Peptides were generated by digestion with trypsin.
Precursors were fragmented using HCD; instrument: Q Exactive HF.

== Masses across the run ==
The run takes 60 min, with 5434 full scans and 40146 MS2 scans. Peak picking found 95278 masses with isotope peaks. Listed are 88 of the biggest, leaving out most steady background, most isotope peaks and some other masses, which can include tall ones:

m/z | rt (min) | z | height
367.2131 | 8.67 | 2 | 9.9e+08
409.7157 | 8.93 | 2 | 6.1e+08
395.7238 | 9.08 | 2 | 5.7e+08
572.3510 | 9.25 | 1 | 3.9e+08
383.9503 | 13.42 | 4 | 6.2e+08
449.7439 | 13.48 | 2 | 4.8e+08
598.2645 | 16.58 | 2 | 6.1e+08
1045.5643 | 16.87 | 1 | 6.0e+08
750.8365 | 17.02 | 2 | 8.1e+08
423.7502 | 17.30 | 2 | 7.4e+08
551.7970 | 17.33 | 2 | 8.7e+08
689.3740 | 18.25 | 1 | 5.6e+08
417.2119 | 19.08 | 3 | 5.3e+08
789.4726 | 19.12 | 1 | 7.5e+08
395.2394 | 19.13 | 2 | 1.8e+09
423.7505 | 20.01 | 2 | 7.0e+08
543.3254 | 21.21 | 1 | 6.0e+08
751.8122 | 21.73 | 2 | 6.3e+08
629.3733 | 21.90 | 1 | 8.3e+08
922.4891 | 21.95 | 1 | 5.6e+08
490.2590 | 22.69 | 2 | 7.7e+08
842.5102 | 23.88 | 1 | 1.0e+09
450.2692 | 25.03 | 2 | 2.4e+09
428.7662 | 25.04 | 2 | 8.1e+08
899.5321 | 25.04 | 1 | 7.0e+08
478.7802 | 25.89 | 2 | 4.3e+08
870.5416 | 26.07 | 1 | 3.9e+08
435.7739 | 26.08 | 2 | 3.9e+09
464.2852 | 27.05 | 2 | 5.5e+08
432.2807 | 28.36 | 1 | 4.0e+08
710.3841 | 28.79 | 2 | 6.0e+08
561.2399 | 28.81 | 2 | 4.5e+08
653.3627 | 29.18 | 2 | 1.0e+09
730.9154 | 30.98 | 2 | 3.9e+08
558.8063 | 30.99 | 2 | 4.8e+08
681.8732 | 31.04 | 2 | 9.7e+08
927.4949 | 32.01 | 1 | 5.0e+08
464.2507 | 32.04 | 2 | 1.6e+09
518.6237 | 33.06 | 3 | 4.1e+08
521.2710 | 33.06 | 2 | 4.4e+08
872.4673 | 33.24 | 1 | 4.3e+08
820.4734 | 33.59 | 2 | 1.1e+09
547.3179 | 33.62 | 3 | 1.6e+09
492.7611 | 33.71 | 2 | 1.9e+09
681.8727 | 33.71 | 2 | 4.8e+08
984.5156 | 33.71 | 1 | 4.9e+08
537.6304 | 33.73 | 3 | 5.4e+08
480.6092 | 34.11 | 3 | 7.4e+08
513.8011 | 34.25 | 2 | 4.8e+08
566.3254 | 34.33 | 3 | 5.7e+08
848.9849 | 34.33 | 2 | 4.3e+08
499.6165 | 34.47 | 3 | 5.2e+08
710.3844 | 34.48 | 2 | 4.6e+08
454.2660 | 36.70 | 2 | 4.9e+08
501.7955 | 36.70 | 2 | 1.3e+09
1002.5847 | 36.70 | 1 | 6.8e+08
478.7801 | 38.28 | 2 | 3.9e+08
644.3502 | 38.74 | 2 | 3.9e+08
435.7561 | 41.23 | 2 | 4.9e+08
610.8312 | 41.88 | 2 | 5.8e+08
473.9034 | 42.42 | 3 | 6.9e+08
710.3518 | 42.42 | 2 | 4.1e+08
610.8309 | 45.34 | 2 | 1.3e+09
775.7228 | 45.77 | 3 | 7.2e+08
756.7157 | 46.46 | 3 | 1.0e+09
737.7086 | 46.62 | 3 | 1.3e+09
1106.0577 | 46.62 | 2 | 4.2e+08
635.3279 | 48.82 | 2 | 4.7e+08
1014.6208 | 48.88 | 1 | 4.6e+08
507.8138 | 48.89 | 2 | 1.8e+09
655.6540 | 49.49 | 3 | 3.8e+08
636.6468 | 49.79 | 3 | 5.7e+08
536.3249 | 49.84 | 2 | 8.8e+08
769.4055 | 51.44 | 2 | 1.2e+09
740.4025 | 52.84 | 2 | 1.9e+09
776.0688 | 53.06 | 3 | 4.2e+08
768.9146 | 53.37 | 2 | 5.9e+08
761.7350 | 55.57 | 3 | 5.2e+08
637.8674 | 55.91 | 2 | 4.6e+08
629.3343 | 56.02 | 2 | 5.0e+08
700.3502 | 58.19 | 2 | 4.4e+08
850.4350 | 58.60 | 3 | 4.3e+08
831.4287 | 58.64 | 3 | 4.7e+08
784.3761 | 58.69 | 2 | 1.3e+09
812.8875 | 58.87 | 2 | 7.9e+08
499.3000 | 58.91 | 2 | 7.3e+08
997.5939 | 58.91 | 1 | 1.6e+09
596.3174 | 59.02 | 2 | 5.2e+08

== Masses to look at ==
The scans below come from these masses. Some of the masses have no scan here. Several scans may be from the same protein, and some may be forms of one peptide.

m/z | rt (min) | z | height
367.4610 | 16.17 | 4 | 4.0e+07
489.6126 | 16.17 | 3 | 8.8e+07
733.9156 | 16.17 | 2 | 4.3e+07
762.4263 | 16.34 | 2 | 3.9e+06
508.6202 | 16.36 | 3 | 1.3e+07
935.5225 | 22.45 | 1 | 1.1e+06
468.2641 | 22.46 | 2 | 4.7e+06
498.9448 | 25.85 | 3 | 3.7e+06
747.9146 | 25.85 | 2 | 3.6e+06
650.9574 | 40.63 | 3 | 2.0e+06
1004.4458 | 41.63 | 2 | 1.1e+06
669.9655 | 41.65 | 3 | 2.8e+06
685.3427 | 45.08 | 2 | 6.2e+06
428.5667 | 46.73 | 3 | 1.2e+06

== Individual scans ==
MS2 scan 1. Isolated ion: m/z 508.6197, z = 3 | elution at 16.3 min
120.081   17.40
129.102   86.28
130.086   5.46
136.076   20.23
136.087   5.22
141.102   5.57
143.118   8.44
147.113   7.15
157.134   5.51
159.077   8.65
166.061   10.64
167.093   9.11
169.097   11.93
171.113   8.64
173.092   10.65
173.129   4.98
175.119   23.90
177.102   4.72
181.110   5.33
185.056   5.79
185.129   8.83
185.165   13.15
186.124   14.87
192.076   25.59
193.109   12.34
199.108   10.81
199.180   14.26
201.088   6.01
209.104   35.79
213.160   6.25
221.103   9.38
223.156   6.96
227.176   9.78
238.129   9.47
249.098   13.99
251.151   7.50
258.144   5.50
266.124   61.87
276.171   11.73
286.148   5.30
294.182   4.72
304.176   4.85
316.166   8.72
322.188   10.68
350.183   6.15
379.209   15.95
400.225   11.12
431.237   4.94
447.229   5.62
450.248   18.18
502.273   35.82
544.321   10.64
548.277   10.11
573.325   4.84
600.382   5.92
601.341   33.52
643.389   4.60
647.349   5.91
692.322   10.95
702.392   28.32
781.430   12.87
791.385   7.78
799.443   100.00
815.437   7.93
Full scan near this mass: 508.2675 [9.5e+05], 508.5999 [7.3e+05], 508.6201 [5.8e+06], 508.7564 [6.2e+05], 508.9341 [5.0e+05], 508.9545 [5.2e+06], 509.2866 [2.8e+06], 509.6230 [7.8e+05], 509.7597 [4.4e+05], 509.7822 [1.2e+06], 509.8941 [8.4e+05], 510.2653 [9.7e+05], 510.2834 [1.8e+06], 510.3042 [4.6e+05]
Match: [+57.0215]-AHIAFKPTVAQQR, 0.40; or AH[+57.0215]IAFKPTVAQQR, 0.35
Localization is not certain.
Identified fragments for the first candidate: 175.119: y1+, 431.237: y3+, 502.273: y4+, 601.341: y5+, 702.392: y6+, 799.443: y7+, 400.225: y7++, 573.325: y10++, 266.124: b2+, 379.209: b3+, 450.248: b4+, 286.148: y2-NH3+, 781.430: y7-H2O+, 238.129: a2+, 143.118: VA-CO internal, 157.134: IA-CO internal, 171.113: VA internal, 185.129: IA internal, 199.108: PT internal, 223.156: HI-CO internal, 251.151: HI internal, 276.171: FK internal, 322.188: HIA internal, 120.081: immonium F

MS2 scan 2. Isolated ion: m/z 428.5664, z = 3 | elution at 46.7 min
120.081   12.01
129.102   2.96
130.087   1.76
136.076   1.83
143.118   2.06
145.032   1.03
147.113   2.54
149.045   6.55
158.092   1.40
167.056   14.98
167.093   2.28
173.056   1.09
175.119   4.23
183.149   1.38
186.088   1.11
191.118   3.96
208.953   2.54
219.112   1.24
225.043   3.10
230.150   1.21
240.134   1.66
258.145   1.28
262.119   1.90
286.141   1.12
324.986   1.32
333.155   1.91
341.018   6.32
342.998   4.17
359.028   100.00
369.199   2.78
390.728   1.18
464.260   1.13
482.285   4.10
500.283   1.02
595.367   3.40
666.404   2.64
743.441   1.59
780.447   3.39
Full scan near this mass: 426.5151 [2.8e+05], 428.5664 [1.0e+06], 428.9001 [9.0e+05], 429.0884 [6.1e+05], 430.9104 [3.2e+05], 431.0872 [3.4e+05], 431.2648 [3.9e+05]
Match: DGLAFNALIH[+57.0215]R, 0.90
Identified fragments: 175.119: y1+, 369.199: y2+, 482.285: y3+, 595.367: y4+, 666.404: y5+, 780.447: y6+, 390.728: y6++, 464.260: y7++, 173.056: b2+, 286.141: b3+, 158.092: y1-NH3+, 258.145: a3+, 120.081: immonium F

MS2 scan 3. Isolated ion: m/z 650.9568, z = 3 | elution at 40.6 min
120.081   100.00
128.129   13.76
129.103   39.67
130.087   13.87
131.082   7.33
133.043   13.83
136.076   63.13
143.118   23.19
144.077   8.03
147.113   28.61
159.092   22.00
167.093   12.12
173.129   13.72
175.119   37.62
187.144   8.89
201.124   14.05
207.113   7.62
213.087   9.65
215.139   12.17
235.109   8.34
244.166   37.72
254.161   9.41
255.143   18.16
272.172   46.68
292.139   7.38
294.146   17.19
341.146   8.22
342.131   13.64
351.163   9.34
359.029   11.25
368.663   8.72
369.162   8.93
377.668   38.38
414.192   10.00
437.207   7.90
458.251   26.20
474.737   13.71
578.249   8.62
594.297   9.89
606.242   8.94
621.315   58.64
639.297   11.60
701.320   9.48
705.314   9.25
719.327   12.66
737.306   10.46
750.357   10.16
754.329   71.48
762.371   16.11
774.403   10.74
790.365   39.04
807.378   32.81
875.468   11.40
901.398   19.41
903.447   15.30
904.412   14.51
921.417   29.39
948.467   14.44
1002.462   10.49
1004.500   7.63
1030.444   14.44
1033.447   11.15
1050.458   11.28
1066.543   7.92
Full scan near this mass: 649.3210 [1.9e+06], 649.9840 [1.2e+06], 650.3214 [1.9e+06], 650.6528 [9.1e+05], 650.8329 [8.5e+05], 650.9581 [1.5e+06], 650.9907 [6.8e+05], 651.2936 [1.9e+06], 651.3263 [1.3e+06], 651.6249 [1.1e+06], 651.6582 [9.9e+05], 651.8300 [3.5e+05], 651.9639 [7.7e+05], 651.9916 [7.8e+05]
Match: C[+57.0215]PRPQDFENGEYWPR, 0.99
Identified fragments: 175.119: y1+, 272.172: y2+, 458.251: y3+, 621.315: y4+, 750.357: y5+, 807.378: y6+, 921.417: y7+, 1050.458: y8+, 414.192: b3+, 639.297: b5+, 754.329: b6+, 377.668: b6++, 901.398: b7+, 1030.444: b8+, 254.161: y2-H2O+, 255.143: y2-NH3+, 737.306: b6-NH3+, 368.663: b6-H2O++, 133.043: a1+, 341.146: PQD internal, 594.297: PRPQD internal, 120.081: immonium F, 136.076: immonium Y, 159.092: immonium W

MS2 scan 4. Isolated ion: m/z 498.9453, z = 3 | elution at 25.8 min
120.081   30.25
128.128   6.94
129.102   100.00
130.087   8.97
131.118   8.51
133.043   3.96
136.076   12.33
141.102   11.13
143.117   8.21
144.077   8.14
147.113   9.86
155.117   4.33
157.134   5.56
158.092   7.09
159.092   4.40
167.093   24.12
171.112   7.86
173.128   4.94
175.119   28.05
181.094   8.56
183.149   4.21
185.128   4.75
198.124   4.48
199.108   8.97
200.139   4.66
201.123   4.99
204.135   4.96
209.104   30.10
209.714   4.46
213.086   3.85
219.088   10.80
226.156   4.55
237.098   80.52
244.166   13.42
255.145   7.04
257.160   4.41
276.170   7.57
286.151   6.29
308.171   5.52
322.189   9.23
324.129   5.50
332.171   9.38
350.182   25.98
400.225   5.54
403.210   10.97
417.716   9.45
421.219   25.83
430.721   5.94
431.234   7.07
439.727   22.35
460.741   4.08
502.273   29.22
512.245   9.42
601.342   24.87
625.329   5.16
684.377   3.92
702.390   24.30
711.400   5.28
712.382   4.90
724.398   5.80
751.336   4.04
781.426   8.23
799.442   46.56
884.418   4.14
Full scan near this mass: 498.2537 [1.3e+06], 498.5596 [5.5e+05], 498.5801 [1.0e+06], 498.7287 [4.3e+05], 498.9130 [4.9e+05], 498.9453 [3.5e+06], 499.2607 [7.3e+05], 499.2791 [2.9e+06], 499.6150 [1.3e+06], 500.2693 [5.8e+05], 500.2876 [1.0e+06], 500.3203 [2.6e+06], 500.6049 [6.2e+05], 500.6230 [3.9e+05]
Match: [+27.9949]-AHIAFKPTVAQQR, 0.85
Identified fragments: 175.119: y1+, 431.234: y3+, 502.273: y4+, 601.342: y5+, 702.390: y6+, 799.442: y7+, 400.225: y7++, 237.098: b2+, 350.182: b3+, 421.219: b4+, 158.092: y1-NH3+, 286.151: y2-NH3+, 684.377: y6-H2O+, 781.426: y7-H2O+, 219.088: b2-H2O+, 332.171: b3-H2O+, 403.210: b4-H2O+, 209.104: a2+, 322.189: a3+, 143.117: VA-CO internal, 157.134: IA-CO internal, 171.112: VA internal, 173.128: TV-CO internal, 185.128: IA internal, 199.108: PT internal, 201.123: TV internal, 226.156: KP internal, 276.170: FK internal, 625.329: PTVAQQ internal, 120.081: immonium F

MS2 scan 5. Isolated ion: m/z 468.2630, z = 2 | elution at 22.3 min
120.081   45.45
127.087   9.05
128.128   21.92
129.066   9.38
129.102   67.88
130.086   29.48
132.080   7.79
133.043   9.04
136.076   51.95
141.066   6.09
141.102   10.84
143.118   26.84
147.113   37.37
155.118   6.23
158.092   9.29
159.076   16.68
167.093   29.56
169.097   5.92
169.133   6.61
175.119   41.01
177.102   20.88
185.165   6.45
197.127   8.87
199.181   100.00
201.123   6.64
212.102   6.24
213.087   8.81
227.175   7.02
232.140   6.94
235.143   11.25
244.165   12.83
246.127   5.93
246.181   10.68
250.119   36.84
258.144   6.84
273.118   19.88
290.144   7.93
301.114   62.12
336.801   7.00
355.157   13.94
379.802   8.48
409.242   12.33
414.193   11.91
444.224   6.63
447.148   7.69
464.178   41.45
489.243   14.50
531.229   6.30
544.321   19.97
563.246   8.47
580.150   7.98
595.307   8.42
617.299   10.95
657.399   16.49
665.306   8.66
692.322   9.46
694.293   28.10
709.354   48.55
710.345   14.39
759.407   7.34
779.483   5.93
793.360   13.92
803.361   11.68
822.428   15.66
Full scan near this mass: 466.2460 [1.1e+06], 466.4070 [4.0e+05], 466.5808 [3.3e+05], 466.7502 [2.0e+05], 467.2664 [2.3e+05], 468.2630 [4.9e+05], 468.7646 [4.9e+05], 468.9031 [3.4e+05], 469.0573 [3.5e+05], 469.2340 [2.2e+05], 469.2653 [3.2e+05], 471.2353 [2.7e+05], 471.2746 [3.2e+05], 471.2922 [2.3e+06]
Match: LINE[+57.0215]YVK, 0.90
Identified fragments: 147.113: y1+, 246.181: y2+, 409.242: y3+, 595.307: y4+, 709.354: y5+, 822.428: y6+, 227.175: b2+, 129.102: y1-H2O+, 130.086: y1-NH3+, 692.322: y5-NH3+, 199.181: a2+, 464.178: NE[+57.0215]Y internal, 563.246: NE[+57.0215]YV internal, 136.076: immonium Y

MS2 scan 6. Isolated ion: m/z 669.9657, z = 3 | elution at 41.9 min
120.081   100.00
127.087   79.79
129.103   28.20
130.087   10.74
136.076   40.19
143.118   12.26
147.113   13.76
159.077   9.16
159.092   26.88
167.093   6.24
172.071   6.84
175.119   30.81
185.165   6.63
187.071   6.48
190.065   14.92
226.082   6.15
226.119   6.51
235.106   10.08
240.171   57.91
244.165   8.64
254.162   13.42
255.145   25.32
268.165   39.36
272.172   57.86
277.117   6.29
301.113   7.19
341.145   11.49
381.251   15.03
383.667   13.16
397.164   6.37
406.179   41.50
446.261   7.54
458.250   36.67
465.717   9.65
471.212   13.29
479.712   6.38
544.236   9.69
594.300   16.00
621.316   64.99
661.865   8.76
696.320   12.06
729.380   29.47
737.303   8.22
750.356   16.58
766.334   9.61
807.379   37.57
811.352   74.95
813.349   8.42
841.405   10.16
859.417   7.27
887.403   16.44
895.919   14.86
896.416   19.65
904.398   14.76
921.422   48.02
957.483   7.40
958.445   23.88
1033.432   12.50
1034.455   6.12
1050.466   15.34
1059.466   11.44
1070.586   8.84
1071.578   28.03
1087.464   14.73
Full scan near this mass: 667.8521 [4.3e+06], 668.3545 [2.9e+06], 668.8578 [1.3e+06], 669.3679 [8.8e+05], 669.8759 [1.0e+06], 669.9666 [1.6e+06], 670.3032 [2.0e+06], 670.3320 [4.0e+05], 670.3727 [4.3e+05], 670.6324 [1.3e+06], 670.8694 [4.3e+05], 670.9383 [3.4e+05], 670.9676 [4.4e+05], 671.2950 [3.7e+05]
Relative to scan 3, this peptide measures about 57.03 Da heavier. Recurring here: scan 3's y1+, y2+, y3+, y4+, y5+, y6+, y7+ and y8+. Shifted by that mass, divided by the ion's charge: scan 3's b3+ to 471.212, b5+ to 696.320, b6+ to 811.352, b6++ to 406.179, b8+ to 1087.464.
Match: [+57.0215]-C[+57.0215]PRPQDFENGEYWPR, 0.90
Identified fragments: 175.119: y1+, 272.172: y2+, 458.250: y3+, 621.316: y4+, 750.356: y5+, 807.379: y6+, 921.422: y7+, 1050.466: y8+, 895.919: y14++, 471.212: b3+, 696.320: b5+, 811.352: b6+, 406.179: b6++, 479.712: b7++, 1087.464: b8+, 544.236: b8++, 254.162: y2-H2O+, 255.145: y2-NH3+, 904.398: y7-NH3+, 1033.432: y8-NH3+, 887.403: y14-NH3++, 190.065: a1+, 1059.466: a8+, 159.077: GE-CO internal, 172.071: NG internal, 187.071: GE internal, 226.119: PQ internal, 277.117: FE internal, 301.113: ENG internal, 341.145: PQD internal, 594.300: PRPQD internal, 120.081: immonium F, 136.076: immonium Y, 159.092: immonium W, 896.416: y14++ iso1

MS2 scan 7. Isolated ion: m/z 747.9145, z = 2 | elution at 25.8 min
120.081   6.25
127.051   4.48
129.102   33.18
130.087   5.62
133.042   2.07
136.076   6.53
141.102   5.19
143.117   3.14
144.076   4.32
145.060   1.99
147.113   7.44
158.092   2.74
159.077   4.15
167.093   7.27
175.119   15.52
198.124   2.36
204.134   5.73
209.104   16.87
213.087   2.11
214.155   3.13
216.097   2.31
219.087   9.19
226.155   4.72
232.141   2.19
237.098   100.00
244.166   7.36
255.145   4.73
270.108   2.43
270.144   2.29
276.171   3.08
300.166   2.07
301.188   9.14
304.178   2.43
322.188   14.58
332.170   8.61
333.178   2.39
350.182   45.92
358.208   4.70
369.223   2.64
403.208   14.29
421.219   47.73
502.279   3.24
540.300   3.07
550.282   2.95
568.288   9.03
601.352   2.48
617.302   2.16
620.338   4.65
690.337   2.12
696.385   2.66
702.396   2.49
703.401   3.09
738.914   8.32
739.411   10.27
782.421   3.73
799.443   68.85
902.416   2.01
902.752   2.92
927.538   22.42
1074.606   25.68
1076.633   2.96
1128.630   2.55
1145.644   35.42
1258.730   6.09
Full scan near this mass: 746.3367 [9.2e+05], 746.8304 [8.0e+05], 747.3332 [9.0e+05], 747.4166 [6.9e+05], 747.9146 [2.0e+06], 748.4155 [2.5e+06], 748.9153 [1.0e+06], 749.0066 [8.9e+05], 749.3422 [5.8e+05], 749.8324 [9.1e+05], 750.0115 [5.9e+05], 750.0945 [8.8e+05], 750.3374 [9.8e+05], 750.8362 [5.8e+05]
Same neutral mass as scan 4, in a different charge state and at about the same time. Shared peaks include that scan's b2+, b3+, b4+, y1+, y4+, y6+ and y7+.
Match: [+27.9949]-AHIAFKPTVAQQR, 0.85
Identified fragments: 175.119: y1+, 502.279: y4+, 702.396: y6+, 799.443: y7+, 927.538: y8+, 1074.606: y9+, 1145.644: y10+, 1258.730: y11+, 237.098: b2+, 350.182: b3+, 421.219: b4+, 568.288: b5+, 696.385: b6+, 158.092: y1-NH3+, 782.421: y7-NH3+, 219.087: b2-H2O+, 332.170: b3-H2O+, 403.208: b4-H2O+, 550.282: b5-H2O+, 209.104: a2+, 322.188: a3+, 738.914: p-H2O++, 226.155: KP internal, 276.171: FK internal, 120.081: immonium F, 739.411: p-H2O++ iso1

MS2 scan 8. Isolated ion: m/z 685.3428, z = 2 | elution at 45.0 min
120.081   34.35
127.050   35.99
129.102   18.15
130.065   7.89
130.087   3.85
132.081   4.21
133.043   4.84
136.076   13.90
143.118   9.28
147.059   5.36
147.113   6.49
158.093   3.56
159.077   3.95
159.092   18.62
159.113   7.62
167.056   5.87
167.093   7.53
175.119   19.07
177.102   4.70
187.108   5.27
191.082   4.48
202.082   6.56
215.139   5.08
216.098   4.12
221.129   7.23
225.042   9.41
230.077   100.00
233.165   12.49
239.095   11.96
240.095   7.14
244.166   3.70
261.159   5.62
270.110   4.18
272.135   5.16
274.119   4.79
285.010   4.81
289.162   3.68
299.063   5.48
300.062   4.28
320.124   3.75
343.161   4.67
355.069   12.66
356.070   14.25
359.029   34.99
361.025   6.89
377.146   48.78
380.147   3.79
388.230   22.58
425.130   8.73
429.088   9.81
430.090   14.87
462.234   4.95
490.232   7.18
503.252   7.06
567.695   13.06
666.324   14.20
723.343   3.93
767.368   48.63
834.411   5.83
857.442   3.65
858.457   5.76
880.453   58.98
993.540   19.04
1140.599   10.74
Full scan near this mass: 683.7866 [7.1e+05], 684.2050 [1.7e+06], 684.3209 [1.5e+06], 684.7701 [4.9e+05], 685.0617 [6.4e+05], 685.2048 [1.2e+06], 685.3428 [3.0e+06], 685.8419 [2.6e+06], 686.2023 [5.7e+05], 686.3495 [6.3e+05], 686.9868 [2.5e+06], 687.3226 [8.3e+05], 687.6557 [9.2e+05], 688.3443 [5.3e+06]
Match: [+57.0215]-GDFIITYDVNR, 0.50; or GD[+57.0215]FIITYDVNR, 0.25
Localization is not certain.
Identified fragments for the first candidate: 175.119: y1+, 289.162: y2+, 388.230: y3+, 503.252: y4+, 666.324: y5+, 767.368: y6+, 880.453: y7+, 993.540: y8+, 1140.599: y9+, 230.077: b2+, 377.146: b3+, 490.232: b4+, 158.093: y1-NH3+, 272.135: y2-NH3+, 202.082: a2+, 462.234: a4+, 215.139: IT internal, 233.165: FI-CO internal, 261.159: FI internal, 380.147: TYD internal, 120.081: immonium F, 136.076: immonium Y

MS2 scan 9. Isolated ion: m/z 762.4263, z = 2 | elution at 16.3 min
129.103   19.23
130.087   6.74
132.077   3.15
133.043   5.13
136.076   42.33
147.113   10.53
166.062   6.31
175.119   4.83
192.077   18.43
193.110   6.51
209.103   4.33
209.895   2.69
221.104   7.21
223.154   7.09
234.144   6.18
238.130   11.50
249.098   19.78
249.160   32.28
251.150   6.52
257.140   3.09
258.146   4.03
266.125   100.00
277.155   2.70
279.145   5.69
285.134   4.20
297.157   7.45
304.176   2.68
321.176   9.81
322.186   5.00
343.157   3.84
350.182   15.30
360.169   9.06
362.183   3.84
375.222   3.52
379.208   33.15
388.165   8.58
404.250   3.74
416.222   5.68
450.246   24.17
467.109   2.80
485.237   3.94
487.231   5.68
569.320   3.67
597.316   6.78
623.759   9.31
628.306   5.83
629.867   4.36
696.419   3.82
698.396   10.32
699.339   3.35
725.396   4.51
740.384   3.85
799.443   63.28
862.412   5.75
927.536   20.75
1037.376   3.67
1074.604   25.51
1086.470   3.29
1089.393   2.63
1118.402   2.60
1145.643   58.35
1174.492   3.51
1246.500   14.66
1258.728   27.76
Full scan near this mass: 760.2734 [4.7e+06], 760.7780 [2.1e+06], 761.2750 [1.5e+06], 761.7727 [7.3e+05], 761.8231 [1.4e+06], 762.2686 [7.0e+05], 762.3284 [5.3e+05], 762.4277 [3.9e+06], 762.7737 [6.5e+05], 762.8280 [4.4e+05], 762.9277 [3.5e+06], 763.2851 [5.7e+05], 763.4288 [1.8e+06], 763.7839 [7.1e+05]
Against scan 7, this peptide measures about 29.02 Da heavier. Recurring here: scan 7's y1+, y7+, y8+, y9+, y10+ and y11+. Shifted by that mass: scan 7's b2+ to 266.125, b3+ to 379.208, b4+ to 450.246, b5+ to 597.316.
Match: [+57.0215]-AHIAFKPTVAQQR, 0.50; or AH[+57.0215]IAFKPTVAQQR, 0.30
Localization is not certain.
Identified fragments for the first candidate: 175.119: y1+, 799.443: y7+, 927.536: y8+, 1074.604: y9+, 1145.643: y10+, 1258.728: y11+, 629.867: y11++, 698.396: y12++, 266.125: b2+, 379.208: b3+, 450.246: b4+, 597.316: b5+, 238.130: a2+, 569.320: a5+, 223.154: HI-CO internal, 251.150: HI internal, 322.186: HIA internal

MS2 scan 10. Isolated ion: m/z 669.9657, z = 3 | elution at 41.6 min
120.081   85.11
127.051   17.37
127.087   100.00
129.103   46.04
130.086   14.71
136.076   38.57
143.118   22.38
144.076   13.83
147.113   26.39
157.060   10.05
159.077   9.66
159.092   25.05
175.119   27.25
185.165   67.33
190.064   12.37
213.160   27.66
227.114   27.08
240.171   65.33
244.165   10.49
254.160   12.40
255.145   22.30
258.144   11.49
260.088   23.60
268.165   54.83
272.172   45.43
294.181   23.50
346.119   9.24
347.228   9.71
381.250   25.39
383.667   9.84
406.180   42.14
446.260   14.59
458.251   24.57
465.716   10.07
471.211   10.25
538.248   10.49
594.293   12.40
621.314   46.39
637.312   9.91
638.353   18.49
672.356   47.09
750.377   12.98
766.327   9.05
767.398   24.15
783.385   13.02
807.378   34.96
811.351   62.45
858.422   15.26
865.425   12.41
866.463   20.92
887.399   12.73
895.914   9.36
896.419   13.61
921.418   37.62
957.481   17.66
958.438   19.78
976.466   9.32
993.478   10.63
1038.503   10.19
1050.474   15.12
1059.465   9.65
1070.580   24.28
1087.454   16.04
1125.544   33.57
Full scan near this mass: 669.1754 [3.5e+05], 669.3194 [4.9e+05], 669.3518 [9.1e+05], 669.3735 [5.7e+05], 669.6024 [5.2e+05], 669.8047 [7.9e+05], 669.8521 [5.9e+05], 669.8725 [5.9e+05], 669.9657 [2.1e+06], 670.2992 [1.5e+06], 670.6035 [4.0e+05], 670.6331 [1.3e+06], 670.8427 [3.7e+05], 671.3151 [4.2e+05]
Same precursor as scan 6 and at about the same time. The peaks in common include that scan's y1+, y2+, y3+, y4+, y6+, y7+, y8+ and y14++.
Match: [+57.0215]-C[+57.0215]PRPQDFENGEYWPR, 0.85
Identified fragments: 175.119: y1+, 272.172: y2+, 458.251: y3+, 621.314: y4+, 807.378: y6+, 921.418: y7+, 1050.474: y8+, 895.914: y14++, 471.211: b3+, 811.351: b6+, 406.180: b6++, 1087.454: b8+, 254.160: y2-H2O+, 255.145: y2-NH3+, 887.399: y14-NH3++, 190.064: a1+, 1059.465: a8+, 120.081: immonium F, 136.076: immonium Y, 159.092: immonium W, 896.419: y14++ iso1

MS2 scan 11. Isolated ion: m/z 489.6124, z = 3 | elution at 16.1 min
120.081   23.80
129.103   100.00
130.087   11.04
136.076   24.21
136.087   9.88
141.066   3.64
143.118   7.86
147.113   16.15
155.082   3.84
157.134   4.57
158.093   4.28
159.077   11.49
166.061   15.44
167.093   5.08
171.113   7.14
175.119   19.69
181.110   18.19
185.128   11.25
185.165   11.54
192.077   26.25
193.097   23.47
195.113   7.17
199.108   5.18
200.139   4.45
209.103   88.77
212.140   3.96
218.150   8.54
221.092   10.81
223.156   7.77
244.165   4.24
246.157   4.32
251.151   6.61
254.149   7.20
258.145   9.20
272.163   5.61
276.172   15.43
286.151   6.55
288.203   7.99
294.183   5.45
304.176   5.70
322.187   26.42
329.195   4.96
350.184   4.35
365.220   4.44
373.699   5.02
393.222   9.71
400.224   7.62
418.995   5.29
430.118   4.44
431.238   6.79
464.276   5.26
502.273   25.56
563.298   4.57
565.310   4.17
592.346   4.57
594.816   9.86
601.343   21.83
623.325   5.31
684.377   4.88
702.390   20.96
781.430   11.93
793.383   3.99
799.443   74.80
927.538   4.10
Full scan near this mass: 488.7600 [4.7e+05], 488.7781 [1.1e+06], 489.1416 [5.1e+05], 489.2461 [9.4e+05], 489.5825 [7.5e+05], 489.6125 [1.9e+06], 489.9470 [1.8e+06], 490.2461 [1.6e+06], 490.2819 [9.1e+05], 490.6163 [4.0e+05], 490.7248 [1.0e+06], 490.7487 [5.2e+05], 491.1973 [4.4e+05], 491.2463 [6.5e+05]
Compared with scan 4, this peptide measures about 28.00 Da lighter. The peaks in common include that scan's y1+, y3+, y4+, y5+, y6+, y7+ and y7++. Shifted by that mass: scan 4's b2+ to 209.103, b3+ to 322.187, b4+ to 393.222.
Match: AHIAFKPTVAQQR, 0.99
Identified fragments: 175.119: y1+, 431.238: y3+, 502.273: y4+, 601.343: y5+, 702.390: y6+, 799.443: y7+, 400.224: y7++, 927.538: y8+, 464.276: y8++, 209.103: b2+, 322.187: b3+, 393.222: b4+, 158.093: y1-NH3+, 286.151: y2-NH3+, 684.377: y6-H2O+, 781.430: y7-H2O+, 304.176: b3-H2O+, 181.110: a2+, 143.118: VA-CO internal, 157.134: IA-CO internal, 171.113: VA internal, 185.128: IA internal, 199.108: PT internal, 223.156: HI-CO internal, 251.151: HI internal, 276.172: FK internal, 120.081: immonium F

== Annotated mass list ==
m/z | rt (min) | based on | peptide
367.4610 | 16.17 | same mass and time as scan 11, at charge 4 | AHIAFKPTVAQQR
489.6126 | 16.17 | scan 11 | AHIAFKPTVAQQR
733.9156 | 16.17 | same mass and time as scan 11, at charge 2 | AHIAFKPTVAQQR
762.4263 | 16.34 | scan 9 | [+57.0215]-AHIAFKPTVAQQR (uncertain)
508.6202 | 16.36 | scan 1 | [+57.0215]-AHIAFKPTVAQQR (only a guess)
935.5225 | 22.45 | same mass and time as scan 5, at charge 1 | LINE[+57.0215]YVK
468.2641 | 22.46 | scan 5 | LINE[+57.0215]YVK
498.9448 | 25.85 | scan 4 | [+27.9949]-AHIAFKPTVAQQR
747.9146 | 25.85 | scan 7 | [+27.9949]-AHIAFKPTVAQQR
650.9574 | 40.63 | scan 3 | C[+57.0215]PRPQDFENGEYWPR
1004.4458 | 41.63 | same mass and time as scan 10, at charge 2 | [+57.0215]-C[+57.0215]PRPQDFENGEYWPR
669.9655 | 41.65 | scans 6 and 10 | [+57.0215]-C[+57.0215]PRPQDFENGEYWPR
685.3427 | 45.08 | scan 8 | [+57.0215]-GDFIITYDVNR (uncertain)
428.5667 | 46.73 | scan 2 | DGLAFNALIH[+57.0215]R